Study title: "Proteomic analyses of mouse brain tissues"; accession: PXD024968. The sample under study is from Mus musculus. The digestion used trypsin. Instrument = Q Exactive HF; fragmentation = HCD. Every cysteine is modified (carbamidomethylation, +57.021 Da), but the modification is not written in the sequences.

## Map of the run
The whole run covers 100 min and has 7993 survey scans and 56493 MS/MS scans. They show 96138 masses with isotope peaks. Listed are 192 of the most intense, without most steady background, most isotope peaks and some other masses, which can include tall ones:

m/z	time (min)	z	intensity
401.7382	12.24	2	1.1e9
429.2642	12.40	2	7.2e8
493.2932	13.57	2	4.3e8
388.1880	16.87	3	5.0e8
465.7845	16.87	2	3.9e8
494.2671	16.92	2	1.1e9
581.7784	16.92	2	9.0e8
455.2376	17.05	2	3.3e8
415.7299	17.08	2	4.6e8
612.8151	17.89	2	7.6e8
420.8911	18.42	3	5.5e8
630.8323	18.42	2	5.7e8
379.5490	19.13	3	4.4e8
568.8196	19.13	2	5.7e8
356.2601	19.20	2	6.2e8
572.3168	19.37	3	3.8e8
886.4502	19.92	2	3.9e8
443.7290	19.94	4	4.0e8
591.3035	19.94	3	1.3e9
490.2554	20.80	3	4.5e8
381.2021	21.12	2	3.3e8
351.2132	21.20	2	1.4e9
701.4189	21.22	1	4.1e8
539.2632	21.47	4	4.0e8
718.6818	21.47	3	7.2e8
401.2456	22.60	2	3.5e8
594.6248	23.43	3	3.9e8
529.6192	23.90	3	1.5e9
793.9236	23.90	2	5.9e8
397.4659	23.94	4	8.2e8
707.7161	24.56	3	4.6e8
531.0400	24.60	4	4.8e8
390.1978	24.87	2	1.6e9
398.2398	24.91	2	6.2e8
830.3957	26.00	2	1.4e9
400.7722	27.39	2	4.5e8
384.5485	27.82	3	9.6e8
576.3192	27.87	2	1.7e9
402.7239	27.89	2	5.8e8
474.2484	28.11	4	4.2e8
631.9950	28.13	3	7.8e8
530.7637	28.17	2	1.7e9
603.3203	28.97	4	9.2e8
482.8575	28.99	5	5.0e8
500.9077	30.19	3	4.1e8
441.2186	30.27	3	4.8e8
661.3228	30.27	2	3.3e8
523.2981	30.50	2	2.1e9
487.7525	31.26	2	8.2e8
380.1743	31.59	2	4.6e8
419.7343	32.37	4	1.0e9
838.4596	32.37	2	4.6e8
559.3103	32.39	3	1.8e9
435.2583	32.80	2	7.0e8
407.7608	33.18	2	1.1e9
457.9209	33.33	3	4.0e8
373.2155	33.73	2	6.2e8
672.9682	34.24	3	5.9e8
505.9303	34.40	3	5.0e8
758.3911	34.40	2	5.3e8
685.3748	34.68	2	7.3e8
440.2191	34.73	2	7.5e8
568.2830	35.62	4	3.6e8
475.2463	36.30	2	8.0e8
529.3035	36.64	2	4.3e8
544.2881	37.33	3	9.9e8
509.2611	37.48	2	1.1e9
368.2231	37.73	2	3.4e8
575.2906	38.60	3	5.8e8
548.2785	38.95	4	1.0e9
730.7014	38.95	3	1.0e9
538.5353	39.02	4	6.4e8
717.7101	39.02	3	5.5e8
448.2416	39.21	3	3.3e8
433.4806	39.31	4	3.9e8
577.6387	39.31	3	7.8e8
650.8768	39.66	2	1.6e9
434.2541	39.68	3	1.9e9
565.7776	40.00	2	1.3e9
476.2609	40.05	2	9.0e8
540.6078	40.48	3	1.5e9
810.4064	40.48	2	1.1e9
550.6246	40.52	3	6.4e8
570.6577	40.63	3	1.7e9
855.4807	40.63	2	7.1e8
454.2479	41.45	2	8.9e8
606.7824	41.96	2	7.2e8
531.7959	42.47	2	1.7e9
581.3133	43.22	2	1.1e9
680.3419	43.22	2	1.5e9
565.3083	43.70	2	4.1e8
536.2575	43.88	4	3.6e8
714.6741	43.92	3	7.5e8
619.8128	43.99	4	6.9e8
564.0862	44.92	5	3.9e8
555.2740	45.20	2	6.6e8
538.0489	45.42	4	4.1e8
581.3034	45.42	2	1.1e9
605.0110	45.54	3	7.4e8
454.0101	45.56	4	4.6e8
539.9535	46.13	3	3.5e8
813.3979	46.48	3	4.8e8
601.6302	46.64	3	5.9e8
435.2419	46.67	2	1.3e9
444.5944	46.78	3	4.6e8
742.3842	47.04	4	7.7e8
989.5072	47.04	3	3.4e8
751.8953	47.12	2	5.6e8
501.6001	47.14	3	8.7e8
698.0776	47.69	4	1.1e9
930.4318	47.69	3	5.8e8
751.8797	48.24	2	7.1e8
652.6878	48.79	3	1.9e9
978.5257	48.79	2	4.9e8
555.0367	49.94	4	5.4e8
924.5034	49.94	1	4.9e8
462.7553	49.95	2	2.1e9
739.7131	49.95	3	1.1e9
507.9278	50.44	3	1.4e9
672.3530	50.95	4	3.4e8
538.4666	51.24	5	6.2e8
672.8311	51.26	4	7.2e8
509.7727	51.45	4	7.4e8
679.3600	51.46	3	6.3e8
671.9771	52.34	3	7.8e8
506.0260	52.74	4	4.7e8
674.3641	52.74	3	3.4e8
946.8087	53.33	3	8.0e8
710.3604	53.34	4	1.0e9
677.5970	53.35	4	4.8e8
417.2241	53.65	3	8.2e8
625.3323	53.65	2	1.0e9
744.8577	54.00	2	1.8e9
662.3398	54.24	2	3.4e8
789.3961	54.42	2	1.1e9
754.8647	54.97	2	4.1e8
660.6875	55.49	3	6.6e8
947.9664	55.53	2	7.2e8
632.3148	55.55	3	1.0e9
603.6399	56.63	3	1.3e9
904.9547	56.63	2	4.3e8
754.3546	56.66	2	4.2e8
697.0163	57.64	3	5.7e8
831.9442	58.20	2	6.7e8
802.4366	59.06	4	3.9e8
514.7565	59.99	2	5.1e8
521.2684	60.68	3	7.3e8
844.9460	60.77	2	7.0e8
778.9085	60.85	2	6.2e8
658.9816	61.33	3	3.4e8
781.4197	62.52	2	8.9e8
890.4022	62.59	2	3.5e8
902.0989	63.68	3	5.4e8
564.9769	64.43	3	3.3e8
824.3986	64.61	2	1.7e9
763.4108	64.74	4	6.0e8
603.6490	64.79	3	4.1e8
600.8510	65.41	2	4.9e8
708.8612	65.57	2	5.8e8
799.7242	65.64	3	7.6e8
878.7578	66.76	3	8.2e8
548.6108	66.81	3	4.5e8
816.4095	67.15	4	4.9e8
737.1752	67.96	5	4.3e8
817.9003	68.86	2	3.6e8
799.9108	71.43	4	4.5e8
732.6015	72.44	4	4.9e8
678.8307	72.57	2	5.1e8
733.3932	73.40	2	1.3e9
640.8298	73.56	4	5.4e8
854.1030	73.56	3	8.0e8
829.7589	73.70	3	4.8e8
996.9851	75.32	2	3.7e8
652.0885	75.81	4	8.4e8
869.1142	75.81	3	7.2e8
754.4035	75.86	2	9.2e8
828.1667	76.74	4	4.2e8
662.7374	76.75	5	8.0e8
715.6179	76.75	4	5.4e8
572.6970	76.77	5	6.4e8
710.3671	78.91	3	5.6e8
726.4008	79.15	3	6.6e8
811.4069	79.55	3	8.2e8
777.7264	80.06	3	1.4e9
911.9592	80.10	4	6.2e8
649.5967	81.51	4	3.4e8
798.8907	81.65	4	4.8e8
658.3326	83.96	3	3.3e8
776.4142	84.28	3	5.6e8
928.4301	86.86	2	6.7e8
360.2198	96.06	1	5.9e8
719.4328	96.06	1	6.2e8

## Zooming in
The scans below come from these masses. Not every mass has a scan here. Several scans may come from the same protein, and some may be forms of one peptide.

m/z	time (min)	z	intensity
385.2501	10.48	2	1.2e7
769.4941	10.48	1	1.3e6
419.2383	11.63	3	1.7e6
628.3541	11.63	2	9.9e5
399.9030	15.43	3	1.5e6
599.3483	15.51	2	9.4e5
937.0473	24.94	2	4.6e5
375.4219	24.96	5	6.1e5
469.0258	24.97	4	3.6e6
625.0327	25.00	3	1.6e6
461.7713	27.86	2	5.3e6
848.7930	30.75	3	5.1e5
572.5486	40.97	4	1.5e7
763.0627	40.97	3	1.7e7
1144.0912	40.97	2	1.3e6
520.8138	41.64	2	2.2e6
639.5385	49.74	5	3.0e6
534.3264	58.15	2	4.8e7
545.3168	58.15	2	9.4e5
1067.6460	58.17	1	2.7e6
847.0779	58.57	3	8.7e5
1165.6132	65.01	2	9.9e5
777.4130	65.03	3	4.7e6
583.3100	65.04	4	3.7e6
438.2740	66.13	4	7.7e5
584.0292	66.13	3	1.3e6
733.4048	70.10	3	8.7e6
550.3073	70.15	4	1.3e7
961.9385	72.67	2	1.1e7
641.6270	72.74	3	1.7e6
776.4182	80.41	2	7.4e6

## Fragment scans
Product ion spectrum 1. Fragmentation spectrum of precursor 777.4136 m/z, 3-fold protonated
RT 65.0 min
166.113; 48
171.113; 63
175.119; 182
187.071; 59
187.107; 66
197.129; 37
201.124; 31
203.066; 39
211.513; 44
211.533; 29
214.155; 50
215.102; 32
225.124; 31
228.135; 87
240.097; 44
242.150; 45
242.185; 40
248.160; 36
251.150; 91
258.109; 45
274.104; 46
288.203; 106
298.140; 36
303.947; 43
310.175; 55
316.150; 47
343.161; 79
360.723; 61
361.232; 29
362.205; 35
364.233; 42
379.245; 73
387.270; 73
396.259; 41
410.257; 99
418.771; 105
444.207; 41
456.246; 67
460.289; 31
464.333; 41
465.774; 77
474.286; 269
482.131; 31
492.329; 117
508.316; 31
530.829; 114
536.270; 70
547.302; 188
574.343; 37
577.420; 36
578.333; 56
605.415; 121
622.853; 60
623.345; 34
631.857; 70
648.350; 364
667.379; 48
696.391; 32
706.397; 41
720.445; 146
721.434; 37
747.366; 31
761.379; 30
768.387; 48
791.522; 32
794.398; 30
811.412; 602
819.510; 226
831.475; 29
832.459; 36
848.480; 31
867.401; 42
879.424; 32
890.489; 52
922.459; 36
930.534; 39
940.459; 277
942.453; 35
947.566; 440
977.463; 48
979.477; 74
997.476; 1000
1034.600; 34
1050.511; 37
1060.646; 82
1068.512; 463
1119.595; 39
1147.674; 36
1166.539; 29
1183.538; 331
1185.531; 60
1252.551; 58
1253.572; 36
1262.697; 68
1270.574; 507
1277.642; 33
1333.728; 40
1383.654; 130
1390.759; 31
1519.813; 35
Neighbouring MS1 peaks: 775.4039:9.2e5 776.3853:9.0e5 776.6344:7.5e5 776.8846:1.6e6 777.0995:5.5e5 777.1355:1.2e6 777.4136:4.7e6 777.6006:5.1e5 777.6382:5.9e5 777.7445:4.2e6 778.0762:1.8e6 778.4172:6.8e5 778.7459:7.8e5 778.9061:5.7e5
Call: KLHIIDVQLSDAGEYTCVLR (0.99)
Protein: Titin (Ttn, A2ASS6)
Ion assignments:
175.119: y1
288.203: y2
387.270: y3
547.302: y4
648.350: y5
811.412: y6
940.459: y7
997.476: y8
1068.512: y9
1183.538: y10
1270.574: y11
1383.654: y12
242.185: b2
379.245: b3
492.329: b4
605.415: b5
720.445: b6
360.723: b6++
819.510: b7
410.257: b7++
947.566: b8
474.286: b8++
1060.646: b9
530.829: b9++
1147.674: b10
574.343: b10++
1262.697: b11
631.857: b11++
667.379: b12++
1390.759: b13
1519.813: b14
979.477: y8-H2O
1050.511: y9-H2O
1252.551: y11-H2O
361.232: b3-H2O
930.534: b8-NH3
465.774: b8-NH3++
622.853: b11-H2O++
623.345: b11-NH3++
464.333: a4
577.420: a5
187.071: internal-DA
187.107: internal-DV-CO
201.124: internal-LS
203.066: internal-SD
214.155: internal-QL-CO
215.102: internal-DV
228.135: internal-VQ
240.097: internal-AGE-H2O
242.150: internal-QL
251.150: internal-LH
258.109: internal-AGE
274.104: internal-SDA
298.140: internal-LSD-H2O
316.150: internal-LSD
343.161: internal-DVQ
364.233: internal-LHI
444.207: internal-QLSD
456.246: internal-IDVQ

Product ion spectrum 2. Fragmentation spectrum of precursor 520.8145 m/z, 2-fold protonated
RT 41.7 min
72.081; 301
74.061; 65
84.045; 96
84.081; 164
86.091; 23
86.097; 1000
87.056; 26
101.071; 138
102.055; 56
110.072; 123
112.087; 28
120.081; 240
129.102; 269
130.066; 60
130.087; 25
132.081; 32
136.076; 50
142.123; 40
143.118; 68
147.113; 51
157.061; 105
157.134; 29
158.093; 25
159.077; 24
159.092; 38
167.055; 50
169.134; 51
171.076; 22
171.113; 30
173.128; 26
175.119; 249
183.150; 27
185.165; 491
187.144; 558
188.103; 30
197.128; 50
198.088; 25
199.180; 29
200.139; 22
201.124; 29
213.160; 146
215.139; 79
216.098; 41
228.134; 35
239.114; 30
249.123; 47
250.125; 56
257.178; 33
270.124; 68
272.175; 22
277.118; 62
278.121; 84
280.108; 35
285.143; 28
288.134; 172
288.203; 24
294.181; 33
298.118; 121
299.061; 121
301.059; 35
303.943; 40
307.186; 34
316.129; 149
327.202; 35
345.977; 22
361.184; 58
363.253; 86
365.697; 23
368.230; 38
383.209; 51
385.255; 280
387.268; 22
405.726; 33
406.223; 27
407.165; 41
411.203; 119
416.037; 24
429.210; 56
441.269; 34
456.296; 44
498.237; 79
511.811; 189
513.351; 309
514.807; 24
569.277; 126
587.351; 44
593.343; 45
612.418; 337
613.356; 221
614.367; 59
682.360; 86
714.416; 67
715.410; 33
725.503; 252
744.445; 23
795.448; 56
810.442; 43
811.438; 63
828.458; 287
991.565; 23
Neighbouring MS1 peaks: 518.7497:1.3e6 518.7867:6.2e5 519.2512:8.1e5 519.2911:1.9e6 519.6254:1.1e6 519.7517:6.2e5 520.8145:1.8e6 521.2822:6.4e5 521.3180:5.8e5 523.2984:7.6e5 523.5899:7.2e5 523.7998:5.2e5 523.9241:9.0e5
Call: EWLVKPIR (0.99)
Protein: Titin (Ttn, A2ASS6)
Ion assignments:
175.119: y1
288.203: y2
385.255: y3
513.351: y4
257.178: y4++
612.418: y5
725.503: y6
363.253: y6++
456.296: y7++
316.129: b2
429.210: b3
158.093: y1-NH3
368.230: y3-NH3
298.118: b2-H2O
411.203: b3-H2O
102.055: a1
288.134: a2
511.811: precursor-H2O++
185.165: internal-LV-CO
213.160: internal-LV
72.081: immonium V
84.045: immonium E-H2O
84.081: immonium K-NH3
86.097: immonium L/I
112.087: immonium R-NH3
159.092: immonium W

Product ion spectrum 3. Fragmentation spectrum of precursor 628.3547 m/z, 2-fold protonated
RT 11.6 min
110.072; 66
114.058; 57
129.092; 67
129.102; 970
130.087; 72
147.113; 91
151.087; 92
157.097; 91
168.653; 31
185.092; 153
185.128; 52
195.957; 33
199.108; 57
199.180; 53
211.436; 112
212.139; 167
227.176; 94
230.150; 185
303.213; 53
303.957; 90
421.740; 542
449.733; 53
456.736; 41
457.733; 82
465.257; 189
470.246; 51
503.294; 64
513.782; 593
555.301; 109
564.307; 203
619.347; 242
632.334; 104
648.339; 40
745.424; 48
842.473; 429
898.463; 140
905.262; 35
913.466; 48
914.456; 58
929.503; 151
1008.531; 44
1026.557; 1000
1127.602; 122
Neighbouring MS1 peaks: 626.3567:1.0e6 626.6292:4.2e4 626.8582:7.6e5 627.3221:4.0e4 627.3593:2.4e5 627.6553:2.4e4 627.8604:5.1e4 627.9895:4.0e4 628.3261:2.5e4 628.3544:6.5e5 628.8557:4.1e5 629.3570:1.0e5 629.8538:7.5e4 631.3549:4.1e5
Call: KTPSPIEAERK (0.99)
Protein: Titin (Ttn, A2ASS6)
Ion assignments:
147.113: y1
303.213: y2
503.294: y4
632.334: y5
745.424: y6
842.473: y7
421.740: y7++
929.503: y8
465.257: y8++
1026.557: y9
513.782: y9++
1127.602: y10
564.307: y10++
230.150: b2
555.301: b10++
129.102: y1-H2O
130.087: y1-NH3
212.139: b2-H2O
619.347: precursor-H2O++
157.097: internal-PS-CO
185.092: internal-PS
199.108: internal-TP

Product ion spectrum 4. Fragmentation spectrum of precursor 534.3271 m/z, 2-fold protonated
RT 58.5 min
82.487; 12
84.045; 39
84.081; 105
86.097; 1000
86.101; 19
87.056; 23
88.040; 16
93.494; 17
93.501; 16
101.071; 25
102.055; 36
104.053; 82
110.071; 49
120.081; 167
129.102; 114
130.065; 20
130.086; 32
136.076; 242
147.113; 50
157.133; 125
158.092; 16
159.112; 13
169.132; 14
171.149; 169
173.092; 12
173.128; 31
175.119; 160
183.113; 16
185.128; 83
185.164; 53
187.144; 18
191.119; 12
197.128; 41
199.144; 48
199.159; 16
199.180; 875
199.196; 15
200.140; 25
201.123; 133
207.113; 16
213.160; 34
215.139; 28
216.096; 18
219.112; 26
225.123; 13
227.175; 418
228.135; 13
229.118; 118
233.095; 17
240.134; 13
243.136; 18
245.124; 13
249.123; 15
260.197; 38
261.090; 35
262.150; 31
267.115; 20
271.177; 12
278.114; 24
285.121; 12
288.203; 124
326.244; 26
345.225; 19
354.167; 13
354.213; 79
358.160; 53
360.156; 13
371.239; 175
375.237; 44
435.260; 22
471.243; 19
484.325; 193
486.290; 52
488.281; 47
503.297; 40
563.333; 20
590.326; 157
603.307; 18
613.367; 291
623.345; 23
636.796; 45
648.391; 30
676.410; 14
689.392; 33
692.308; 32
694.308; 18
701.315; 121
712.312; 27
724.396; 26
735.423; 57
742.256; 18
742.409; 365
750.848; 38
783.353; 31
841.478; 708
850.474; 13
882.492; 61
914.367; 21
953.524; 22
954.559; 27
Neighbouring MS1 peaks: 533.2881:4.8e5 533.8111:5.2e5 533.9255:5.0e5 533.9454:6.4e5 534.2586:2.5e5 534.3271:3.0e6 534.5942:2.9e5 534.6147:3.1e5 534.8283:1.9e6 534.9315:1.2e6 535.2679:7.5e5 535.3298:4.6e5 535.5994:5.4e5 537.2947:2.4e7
Call: LIVEELPVR (0.99)
Protein: Titin (Ttn, A2ASS6)
Ion assignments:
175.119: y1
371.239: y3
484.325: y4
613.367: y5
742.409: y6
841.478: y7
954.559: y8
227.175: b2
326.244: b3
158.092: y1-NH3
354.213: y3-NH3
724.396: y6-H2O
199.180: a2
169.132: internal-PV-CO
185.164: internal-IV-CO
197.128: internal-PV
201.123: internal-VE-CO
213.160: internal-IV
229.118: internal-VE
358.160: internal-VEE
471.243: internal-IVEE
84.045: immonium E-H2O
86.097: immonium L/I
102.055: immonium E

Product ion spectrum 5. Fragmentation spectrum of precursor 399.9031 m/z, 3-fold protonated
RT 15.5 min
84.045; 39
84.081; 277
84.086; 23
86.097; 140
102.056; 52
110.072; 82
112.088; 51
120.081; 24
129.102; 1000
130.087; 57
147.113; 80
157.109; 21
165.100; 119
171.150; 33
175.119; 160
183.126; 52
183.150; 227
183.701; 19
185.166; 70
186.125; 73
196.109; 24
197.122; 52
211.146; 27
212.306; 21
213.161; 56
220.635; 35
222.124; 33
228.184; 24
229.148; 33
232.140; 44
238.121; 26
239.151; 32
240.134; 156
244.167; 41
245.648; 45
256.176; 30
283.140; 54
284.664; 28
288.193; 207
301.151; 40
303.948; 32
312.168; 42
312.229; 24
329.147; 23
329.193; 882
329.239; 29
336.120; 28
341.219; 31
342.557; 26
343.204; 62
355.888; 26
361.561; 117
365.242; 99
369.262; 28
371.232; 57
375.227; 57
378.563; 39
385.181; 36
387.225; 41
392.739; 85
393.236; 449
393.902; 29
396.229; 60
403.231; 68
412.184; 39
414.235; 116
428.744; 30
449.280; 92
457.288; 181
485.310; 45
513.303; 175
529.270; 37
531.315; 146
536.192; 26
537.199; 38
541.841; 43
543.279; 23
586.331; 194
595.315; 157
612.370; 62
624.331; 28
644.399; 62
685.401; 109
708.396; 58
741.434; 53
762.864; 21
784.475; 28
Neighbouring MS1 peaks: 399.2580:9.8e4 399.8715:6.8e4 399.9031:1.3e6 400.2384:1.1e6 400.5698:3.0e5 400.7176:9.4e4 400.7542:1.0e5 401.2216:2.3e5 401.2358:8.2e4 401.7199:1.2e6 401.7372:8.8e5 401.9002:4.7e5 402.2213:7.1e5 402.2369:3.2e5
Call: DGKIVVEKPGR (0.99)
Protein: Titin (Ttn, A2ASS6)
Ion assignments:
175.119: y1
232.140: y2
329.193: y3
165.100: y3++
457.288: y4
229.148: y4++
586.331: y5
685.401: y6
343.204: y6++
784.475: y7
392.739: y7++
449.280: y8++
342.557: y9+++
541.841: y10++
361.561: y10+++
301.151: b3
414.235: b4
513.303: b5
612.370: b6
157.109: y1-H2O
312.168: y3-NH3
220.635: y4-NH3++
284.664: y5-H2O++
283.140: b3-H2O
396.229: b4-H2O
485.310: a5
393.902: precursor-H2O+++
312.229: internal-IVV
84.045: immonium E-H2O
84.081: immonium K-NH3
86.097: immonium L/I
102.056: immonium E
112.088: immonium R-NH3

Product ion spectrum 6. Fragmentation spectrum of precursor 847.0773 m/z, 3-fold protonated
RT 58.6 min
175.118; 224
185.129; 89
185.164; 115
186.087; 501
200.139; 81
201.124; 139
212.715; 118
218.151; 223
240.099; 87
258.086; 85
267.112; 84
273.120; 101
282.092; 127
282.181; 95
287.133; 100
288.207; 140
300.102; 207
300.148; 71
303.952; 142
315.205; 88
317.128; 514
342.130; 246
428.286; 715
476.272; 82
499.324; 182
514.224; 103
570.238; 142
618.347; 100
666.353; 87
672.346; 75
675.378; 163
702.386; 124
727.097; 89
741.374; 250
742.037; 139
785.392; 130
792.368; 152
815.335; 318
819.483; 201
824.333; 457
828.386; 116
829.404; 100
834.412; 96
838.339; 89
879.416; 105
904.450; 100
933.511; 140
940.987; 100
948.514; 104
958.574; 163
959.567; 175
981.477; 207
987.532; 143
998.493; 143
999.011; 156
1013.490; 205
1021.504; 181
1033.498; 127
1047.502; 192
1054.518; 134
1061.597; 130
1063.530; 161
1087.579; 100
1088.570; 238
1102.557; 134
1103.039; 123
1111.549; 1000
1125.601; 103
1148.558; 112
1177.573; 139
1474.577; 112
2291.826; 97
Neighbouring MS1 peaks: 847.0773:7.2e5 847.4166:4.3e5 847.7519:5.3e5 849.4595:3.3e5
Call: NAMPEDIDEYAVEIEGKRYPAK with an M+1 precursor (0.90)
Protein: Titin (Ttn, A2ASS6)
Ion assignments:
218.151: y2
315.205: y3
819.483: y7
948.514: y8
1061.597: y9
940.987: y16++
998.493: y17++
1111.549: y19++
741.374: y19+++
186.087: b2
317.128: b3
200.139: y2-H2O
201.124: y2-NH3
1054.518: y18-NH3++
1102.557: y19-H2O++
1103.039: y19-NH3++
300.102: b3-NH3
342.130: internal-PED
570.238: internal-PEDID

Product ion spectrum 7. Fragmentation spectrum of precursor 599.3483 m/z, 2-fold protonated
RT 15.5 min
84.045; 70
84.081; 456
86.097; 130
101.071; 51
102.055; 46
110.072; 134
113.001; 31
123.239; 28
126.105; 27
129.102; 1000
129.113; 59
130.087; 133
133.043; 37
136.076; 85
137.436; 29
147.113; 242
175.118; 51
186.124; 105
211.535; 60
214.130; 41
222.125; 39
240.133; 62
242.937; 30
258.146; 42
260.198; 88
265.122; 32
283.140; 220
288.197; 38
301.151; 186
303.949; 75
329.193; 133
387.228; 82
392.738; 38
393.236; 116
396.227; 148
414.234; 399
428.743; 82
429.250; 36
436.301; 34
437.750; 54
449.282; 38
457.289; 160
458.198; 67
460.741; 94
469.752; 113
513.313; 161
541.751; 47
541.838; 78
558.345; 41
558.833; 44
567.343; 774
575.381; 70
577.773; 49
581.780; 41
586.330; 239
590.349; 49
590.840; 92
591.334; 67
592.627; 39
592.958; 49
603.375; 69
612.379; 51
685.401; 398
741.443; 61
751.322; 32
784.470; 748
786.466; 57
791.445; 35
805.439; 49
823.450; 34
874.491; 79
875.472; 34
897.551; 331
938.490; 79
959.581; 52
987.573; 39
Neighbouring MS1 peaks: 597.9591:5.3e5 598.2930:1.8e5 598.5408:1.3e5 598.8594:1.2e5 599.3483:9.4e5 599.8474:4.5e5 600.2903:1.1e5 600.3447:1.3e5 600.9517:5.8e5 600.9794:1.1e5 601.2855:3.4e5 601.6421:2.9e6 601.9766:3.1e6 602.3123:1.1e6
The same neutral mass as scan 5, at another charge and at about the same time. Recurring here: that scan's y3, y4, y5, y6, y7, y7++, y8++ and y10++.
Call: DGKIVVEKPGR (0.99)
Protein: Titin (Ttn, A2ASS6)
Ion assignments:
175.118: y1
329.193: y3
457.289: y4
586.330: y5
685.401: y6
784.470: y7
392.738: y7++
897.551: y8
449.282: y8++
541.838: y10++
301.151: b3
414.234: b4
612.379: b6
214.130: y2-H2O
283.140: b3-H2O
396.227: b4-H2O
590.349: precursor-H2O++
590.840: precursor-NH3++
84.045: immonium E-H2O
84.081: immonium K-NH3
86.097: immonium L/I
102.055: immonium E
129.113: immonium R

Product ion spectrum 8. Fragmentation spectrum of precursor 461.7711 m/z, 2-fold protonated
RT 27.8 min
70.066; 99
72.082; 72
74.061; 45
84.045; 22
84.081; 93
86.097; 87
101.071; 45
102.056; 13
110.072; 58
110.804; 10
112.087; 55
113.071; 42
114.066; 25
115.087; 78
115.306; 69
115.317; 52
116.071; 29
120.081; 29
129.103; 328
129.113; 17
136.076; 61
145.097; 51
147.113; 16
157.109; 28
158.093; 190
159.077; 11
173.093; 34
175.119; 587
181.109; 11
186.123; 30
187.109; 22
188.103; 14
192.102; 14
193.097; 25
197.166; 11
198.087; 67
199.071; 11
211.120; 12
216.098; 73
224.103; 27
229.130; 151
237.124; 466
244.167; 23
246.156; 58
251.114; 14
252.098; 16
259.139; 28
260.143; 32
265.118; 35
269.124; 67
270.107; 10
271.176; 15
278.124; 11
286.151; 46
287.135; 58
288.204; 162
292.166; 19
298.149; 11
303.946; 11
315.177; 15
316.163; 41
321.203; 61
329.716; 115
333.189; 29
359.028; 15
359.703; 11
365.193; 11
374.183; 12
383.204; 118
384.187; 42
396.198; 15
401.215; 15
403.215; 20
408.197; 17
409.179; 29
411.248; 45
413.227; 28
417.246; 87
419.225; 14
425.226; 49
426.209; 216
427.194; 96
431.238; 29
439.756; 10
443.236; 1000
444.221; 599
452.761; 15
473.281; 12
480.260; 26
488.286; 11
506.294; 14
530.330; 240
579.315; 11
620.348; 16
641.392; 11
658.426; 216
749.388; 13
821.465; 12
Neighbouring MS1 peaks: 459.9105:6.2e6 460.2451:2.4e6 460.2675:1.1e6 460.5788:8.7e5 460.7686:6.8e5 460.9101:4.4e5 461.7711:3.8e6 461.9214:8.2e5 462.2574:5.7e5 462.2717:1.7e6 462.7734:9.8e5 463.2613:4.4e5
Call: TYKLEIR (0.99)
Protein: Titin (Ttn, A2ASS6)
Ion assignments:
175.119: y1
288.204: y2
417.246: y3
530.330: y4
658.426: y5
329.716: y5++
411.248: y6++
265.118: b2
506.294: b4
157.109: y1-H2O
158.093: y1-NH3
271.176: y2-NH3
321.203: y5-NH3++
488.286: b4-H2O
74.061: a1
237.124: a2
84.045: immonium E-H2O
84.081: immonium K-NH3
86.097: immonium L/I
102.056: immonium E
112.087: immonium R-NH3
129.113: immonium R
136.076: immonium Y

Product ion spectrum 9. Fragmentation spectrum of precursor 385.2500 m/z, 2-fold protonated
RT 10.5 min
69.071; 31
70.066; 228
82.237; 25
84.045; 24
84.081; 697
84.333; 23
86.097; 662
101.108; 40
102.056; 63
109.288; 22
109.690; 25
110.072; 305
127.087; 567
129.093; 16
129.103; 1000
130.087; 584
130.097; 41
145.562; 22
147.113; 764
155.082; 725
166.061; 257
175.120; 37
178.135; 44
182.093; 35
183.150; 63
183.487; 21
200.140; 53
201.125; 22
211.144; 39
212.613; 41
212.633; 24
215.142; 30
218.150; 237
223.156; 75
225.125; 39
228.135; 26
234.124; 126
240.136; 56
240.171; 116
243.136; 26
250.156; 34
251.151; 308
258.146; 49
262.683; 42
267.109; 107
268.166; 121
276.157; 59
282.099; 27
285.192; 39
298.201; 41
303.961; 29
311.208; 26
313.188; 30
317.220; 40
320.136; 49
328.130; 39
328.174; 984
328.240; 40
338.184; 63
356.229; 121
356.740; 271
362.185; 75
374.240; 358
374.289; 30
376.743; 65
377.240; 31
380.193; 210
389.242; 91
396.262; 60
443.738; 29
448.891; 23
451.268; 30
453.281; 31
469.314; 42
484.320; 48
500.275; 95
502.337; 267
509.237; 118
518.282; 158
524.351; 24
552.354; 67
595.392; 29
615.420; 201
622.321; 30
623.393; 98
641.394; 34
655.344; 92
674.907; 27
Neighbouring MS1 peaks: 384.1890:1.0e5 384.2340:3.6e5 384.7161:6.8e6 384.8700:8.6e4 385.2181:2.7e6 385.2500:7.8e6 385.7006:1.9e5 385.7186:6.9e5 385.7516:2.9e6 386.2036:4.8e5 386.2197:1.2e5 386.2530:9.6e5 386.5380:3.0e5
Call: GPIKGVAK (0.99)
Protein: Titin (Ttn, A2ASS6)
Ion assignments:
147.113: y1
218.150: y2
317.220: y3
374.240: y4
502.337: y5
615.420: y6
356.740: y7++
155.082: b2
268.166: b3
396.262: b4
453.281: b5
552.354: b6
623.393: b7
129.103: y1-H2O
130.087: y1-NH3
200.140: y2-H2O
201.125: y2-NH3
356.229: y4-H2O
250.156: b3-H2O
127.087: a2
240.171: a3
595.392: a7
183.150: internal-PI-CO
211.144: internal-PI
228.135: internal-GVA
285.192: internal-KGV
70.066: immonium P
84.081: immonium K-NH3
86.097: immonium L/I
101.108: immonium K

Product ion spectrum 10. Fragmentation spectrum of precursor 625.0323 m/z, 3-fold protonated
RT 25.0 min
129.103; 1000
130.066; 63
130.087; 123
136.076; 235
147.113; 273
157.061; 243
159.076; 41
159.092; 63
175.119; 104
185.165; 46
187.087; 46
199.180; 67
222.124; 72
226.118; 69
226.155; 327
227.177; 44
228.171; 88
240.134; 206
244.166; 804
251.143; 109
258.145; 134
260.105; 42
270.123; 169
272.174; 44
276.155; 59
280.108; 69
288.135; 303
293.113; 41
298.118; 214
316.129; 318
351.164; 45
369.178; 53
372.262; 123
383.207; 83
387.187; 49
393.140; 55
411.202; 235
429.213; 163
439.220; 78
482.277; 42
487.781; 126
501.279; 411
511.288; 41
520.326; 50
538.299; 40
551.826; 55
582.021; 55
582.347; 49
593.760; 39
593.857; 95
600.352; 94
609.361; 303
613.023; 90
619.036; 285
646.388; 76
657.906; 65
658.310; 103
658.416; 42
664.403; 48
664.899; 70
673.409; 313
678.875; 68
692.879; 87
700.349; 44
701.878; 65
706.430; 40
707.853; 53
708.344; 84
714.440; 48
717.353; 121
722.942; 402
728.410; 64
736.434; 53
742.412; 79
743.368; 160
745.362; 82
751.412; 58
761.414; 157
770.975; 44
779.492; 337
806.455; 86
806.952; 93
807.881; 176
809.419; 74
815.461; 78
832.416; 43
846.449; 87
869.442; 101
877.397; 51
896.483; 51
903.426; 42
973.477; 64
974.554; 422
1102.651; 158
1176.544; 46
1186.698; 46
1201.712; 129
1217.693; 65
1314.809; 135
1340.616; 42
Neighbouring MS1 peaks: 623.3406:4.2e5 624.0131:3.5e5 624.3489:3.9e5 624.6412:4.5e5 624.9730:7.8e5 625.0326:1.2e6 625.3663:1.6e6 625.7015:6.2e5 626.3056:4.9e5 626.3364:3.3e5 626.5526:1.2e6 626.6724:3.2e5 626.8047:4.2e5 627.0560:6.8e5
Compared with scan 2, the neutral mass is about 832.46 Da heavier. The peaks in common include scan 2's b2 and b3. Moved by the same mass, divided by the ion's charge: scan 2's y3 to 1217.693 (y10 here), y4++ to 673.409 (y11++ here), y6++ to 779.492 (y13++ here).
Call: EWLVKPIRDQHVKPK (0.99)
Protein: Titin (Ttn, A2ASS6)
Ion assignments:
147.113: y1
244.166: y2
372.262: y3
736.434: y6
1217.693: y10
609.361: y10++
673.409: y11++
722.942: y12++
779.492: y13++
582.021: y14+++
316.129: b2
429.213: b3
701.878: b11++
751.412: b12++
815.461: b13++
129.103: y1-H2O
130.087: y1-NH3
226.155: y2-H2O
1102.651: y9-H2O
551.826: y9-H2O++
600.352: y10-H2O++
664.403: y11-H2O++
664.899: y11-NH3++
714.440: y12-NH3++
770.975: y13-NH3++
298.118: b2-H2O
411.202: b3-H2O
692.879: b11-H2O++
742.412: b12-H2O++
806.455: b13-H2O++
806.952: b13-NH3++
288.135: a2
619.036: precursor-H2O+++
228.171: internal-VK
159.092: immonium W

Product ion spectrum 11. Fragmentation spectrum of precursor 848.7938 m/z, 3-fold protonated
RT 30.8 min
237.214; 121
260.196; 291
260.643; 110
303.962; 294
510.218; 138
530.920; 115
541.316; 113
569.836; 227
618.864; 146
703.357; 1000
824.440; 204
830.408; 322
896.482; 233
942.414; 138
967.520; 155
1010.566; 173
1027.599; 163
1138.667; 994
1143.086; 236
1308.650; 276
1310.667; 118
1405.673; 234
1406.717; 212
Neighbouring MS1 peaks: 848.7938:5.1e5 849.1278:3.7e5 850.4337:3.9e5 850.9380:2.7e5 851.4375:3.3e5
Call: KKLRPGSGGEKPPDEAPFTYQLK with an M+1 precursor (0.90)
Protein: Titin (Ttn, A2ASS6)
Ion assignments:
260.196: y2
896.482: y7
967.520: y8
1308.650: y11
703.357: y12++
1010.566: b10
1138.667: b11
569.836: b11++
824.440: b16++
510.218: internal-PPDEA

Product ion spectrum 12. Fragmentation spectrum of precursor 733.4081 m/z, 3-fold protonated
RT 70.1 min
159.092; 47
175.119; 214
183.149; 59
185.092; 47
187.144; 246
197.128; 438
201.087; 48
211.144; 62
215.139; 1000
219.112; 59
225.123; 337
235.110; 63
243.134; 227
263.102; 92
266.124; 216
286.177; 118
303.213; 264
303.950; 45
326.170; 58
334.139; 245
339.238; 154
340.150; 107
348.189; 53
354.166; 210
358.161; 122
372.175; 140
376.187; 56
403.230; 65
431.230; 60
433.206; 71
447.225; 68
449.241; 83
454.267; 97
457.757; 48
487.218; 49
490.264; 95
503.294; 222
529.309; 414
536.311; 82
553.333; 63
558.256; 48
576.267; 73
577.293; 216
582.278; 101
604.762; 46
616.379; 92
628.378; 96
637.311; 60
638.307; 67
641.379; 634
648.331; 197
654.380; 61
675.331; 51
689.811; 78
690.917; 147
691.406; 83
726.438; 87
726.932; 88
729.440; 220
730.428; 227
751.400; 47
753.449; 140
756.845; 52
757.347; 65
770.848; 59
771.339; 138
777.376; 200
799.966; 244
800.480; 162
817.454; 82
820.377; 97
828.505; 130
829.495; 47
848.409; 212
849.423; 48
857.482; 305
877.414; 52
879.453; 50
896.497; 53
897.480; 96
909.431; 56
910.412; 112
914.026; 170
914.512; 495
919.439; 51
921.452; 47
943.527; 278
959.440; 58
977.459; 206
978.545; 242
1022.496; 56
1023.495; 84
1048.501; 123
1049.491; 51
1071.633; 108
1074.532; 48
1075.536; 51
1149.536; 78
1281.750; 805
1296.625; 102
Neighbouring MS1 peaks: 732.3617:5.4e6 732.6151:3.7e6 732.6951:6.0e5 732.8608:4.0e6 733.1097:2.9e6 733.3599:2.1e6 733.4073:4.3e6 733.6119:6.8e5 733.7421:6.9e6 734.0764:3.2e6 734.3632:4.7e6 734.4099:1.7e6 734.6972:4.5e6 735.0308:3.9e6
Call: EIELDFAVPLKDVTVPEKR (0.99)
Protein: Titin (Ttn, A2ASS6)
Ion assignments:
175.119: y1
303.213: y2
529.309: y4
628.378: y5
828.505: y7
943.527: y8
1071.633: y9
536.311: y9++
1281.750: y11
641.379: y11++
690.917: y12++
726.438: y13++
799.966: y14++
857.482: y15++
914.026: y16++
978.545: y17++
243.134: b2
372.175: b3
225.123: b2-H2O
354.166: b3-H2O
582.278: b5-H2O
215.139: a2
183.149: internal-PL-CO
197.128: internal-VP
211.144: internal-PL
219.112: internal-FA
235.110: internal-DF-CO
263.102: internal-DF
326.170: internal-VPE
334.139: internal-DFA
339.238: internal-PLK
340.150: internal-ELD-H2O
358.161: internal-ELD
376.187: internal-LDF
433.206: internal-DFAV
447.225: internal-LDFA
454.267: internal-PLKD
553.333: internal-PLKDV
654.380: internal-PLKDVT
Probable second peptide in the scan: TLAYLFSGAQTAEAEASSGGAAK [z=3] - b3 286.177, y5 403.230, b4 449.241, y6 490.264, y7 577.293, y8 648.331, y9 777.376, y10 848.409, y11 977.459, y13 1149.536

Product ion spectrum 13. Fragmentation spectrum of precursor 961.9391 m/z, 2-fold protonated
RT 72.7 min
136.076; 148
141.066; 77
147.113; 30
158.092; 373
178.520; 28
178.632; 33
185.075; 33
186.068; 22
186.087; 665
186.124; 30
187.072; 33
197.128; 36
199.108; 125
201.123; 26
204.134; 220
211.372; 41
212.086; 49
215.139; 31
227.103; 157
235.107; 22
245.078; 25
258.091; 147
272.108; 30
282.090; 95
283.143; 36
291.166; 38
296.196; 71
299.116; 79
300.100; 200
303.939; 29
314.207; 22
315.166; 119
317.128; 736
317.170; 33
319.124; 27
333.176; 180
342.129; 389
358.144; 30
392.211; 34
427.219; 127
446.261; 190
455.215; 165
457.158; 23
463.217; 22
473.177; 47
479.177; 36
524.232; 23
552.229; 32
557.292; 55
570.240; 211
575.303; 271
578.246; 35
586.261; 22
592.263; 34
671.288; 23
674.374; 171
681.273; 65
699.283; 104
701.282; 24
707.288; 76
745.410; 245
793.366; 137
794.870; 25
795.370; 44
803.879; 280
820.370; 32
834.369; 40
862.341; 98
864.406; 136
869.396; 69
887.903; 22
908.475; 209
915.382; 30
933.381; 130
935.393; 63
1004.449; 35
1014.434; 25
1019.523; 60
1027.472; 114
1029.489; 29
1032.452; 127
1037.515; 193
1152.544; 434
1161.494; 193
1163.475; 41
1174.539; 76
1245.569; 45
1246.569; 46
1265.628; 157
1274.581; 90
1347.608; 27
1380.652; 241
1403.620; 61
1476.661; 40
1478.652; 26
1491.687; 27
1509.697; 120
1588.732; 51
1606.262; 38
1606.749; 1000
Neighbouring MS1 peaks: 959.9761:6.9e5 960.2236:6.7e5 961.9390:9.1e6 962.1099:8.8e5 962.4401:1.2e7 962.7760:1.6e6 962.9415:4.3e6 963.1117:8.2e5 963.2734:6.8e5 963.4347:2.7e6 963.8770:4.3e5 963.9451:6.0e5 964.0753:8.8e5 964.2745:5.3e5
Call: NAMPEDIDEYAVEIEGK (0.99)
Protein: Titin (Ttn, A2ASS6)
Ion assignments:
147.113: y1
204.134: y2
333.176: y3
446.261: y4
575.303: y5
674.374: y6
745.410: y7
908.475: y8
1037.515: y9
1152.544: y10
1265.628: y11
1380.652: y12
1509.697: y13
1606.749: y14
803.879: y14++
869.396: y15++
186.087: b2
317.128: b3
186.124: y2-H2O
315.166: y3-H2O
557.292: y5-H2O
1491.687: y13-H2O
1588.732: y14-H2O
794.870: y14-H2O++
795.370: y14-NH3++
299.116: b3-H2O
300.100: b3-NH3
158.092: a2
187.072: internal-EG
199.108: internal-PE-CO
227.103: internal-PE
235.107: internal-YA
245.078: internal-ED
342.129: internal-PED
358.144: internal-MPE
455.215: internal-PEDI
463.217: internal-EYAV
479.177: internal-DEYA
570.240: internal-PEDID
699.283: internal-PEDIDE
136.076: immonium Y

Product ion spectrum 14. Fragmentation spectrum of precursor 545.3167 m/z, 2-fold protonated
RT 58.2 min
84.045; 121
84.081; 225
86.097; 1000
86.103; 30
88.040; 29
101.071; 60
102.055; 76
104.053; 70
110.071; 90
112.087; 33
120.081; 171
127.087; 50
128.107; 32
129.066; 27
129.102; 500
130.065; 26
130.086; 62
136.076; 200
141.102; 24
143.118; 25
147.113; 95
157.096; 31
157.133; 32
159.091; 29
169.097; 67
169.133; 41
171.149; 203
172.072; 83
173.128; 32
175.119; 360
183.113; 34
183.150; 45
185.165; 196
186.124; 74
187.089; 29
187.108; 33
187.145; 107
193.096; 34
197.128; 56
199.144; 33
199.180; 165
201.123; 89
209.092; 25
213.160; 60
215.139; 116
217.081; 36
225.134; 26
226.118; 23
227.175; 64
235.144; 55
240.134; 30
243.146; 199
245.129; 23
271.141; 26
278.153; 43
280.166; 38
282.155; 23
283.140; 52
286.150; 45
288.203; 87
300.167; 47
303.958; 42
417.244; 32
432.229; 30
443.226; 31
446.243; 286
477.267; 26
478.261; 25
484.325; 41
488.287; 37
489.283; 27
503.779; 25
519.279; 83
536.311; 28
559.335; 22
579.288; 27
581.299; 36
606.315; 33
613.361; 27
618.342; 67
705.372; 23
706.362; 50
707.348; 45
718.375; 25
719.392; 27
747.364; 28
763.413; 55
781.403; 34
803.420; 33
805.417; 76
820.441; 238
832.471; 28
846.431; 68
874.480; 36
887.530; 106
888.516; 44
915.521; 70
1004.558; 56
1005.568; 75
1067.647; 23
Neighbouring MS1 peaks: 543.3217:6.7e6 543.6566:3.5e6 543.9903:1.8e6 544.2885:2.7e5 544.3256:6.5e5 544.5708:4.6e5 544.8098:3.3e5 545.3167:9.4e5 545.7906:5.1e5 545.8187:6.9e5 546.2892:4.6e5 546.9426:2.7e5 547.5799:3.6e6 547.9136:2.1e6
Call: no confident match

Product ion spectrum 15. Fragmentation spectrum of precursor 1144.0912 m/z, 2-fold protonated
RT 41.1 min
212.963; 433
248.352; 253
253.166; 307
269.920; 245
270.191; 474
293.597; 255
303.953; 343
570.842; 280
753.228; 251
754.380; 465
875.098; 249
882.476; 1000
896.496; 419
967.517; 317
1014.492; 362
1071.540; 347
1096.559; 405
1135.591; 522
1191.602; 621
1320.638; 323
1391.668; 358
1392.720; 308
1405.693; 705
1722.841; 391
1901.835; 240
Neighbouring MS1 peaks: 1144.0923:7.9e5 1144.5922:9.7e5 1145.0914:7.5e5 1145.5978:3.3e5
Call: LRPGSGGEKPPDEAPFTYQLK (0.90)
Protein: Titin (Ttn, A2ASS6)
Ion assignments:
967.517: y8
1096.559: y9
1405.693: y12
270.191: b2
754.380: b8
882.476: b9
1191.602: b12
1320.638: b13
1391.668: b14
1014.492: b19++
253.166: b2-NH3

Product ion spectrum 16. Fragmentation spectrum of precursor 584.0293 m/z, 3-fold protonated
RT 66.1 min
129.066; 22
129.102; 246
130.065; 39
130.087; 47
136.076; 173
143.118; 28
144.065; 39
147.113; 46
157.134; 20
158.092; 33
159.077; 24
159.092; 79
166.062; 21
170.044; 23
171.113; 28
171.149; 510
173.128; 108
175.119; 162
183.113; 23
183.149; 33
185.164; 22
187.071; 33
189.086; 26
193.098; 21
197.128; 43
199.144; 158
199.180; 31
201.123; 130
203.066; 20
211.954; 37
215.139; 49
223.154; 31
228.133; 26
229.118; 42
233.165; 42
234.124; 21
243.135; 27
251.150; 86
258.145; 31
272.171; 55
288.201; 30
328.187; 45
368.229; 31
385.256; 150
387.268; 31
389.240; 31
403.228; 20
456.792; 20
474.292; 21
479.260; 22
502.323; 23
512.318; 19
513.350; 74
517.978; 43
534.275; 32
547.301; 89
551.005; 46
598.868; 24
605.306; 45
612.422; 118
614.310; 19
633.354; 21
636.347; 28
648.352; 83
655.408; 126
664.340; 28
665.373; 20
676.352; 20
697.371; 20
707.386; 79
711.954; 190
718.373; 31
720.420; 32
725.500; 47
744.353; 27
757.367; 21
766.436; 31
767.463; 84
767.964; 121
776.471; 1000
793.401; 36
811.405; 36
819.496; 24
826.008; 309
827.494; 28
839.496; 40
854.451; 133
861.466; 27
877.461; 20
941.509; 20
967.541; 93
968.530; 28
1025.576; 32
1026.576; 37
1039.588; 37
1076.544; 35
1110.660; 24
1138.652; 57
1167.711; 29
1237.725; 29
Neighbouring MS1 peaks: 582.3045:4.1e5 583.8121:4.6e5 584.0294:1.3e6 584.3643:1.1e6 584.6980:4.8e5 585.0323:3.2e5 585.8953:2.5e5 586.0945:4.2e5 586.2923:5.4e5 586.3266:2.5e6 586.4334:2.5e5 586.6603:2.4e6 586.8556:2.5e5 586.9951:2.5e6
Relative to scan 2, this peptide measures about 709.45 Da heavier. The peaks in common include that scan's y1, y2, y3, y4, y5 and y6. Moved by the same mass: scan 2's b2 to 1025.576 (b8 here), b3 to 1138.652 (b9 here).
Call: VVEIIREWLVKPIR (0.99)
Protein: Titin (Ttn, A2ASS6)
Ion assignments:
175.119: y1
288.201: y2
385.256: y3
513.350: y4
612.422: y5
725.500: y6
598.868: y9++
655.408: y10++
711.954: y11++
776.471: y12++
826.008: y13++
551.005: y13+++
199.144: b2
328.187: b3
839.496: b7
1025.576: b8
1138.652: b9
1237.725: b10
158.092: y1-NH3
368.229: y3-NH3
767.463: y12-H2O++
767.964: y12-NH3++
171.149: a2
1110.660: a9
201.123: internal-VE-CO
215.139: internal-EI-CO
229.118: internal-VE
243.135: internal-EI
512.318: internal-EIIR
159.092: immonium W
1026.576: b8 iso1

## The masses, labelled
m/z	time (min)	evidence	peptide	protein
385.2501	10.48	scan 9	GPIKGVAK	Ttn
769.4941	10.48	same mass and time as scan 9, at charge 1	GPIKGVAK	Ttn
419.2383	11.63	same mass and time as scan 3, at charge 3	KTPSPIEAERK	Ttn
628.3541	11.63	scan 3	KTPSPIEAERK	Ttn
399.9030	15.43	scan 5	DGKIVVEKPGR	Ttn
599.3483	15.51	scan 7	DGKIVVEKPGR	Ttn
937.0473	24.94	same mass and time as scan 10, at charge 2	EWLVKPIRDQHVKPK	Ttn
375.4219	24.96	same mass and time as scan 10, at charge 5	EWLVKPIRDQHVKPK	Ttn
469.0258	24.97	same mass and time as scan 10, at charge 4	EWLVKPIRDQHVKPK	Ttn
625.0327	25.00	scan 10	EWLVKPIRDQHVKPK	Ttn
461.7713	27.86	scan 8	TYKLEIR	Ttn
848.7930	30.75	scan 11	KKLRPGSGGEKPPDEAPFTYQLK with an M+1 precursor	Ttn
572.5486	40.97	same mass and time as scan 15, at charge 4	LRPGSGGEKPPDEAPFTYQLK	Ttn
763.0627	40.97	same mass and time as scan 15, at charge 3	LRPGSGGEKPPDEAPFTYQLK	Ttn
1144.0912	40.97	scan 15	LRPGSGGEKPPDEAPFTYQLK	Ttn
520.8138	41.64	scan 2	EWLVKPIR	Ttn
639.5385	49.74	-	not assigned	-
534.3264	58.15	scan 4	LIVEELPVR	Ttn
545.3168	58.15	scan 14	not assigned	-
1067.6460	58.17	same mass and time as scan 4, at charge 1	LIVEELPVR	Ttn
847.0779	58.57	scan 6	NAMPEDIDEYAVEIEGKRYPAK with an M+1 precursor	Ttn
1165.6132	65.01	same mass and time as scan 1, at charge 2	KLHIIDVQLSDAGEYTCVLR	Ttn
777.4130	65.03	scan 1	KLHIIDVQLSDAGEYTCVLR	Ttn
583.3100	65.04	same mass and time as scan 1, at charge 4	KLHIIDVQLSDAGEYTCVLR	Ttn
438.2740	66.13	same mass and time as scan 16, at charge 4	VVEIIREWLVKPIR	Ttn
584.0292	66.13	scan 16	VVEIIREWLVKPIR	Ttn
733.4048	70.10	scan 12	EIELDFAVPLKDVTVPEKR	Ttn
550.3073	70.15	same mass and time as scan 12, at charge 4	EIELDFAVPLKDVTVPEKR	Ttn
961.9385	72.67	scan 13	NAMPEDIDEYAVEIEGK	Ttn
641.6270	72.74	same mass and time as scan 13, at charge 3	NAMPEDIDEYAVEIEGK	Ttn
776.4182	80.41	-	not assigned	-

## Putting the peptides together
- Scans 1, 2, 3, 4, 5, 6, 7, 8, 9, 10, 11, 12, 13, 15 and 16: 14 peptides of Titin (Ttn, A2ASS6). These scans cover residues 12860-12900, 12963-12982, 12994-13002, 13036-13046, 13089-13109, 13157-13178, 13272-13290 and 13416-13422 of its 35213 residues.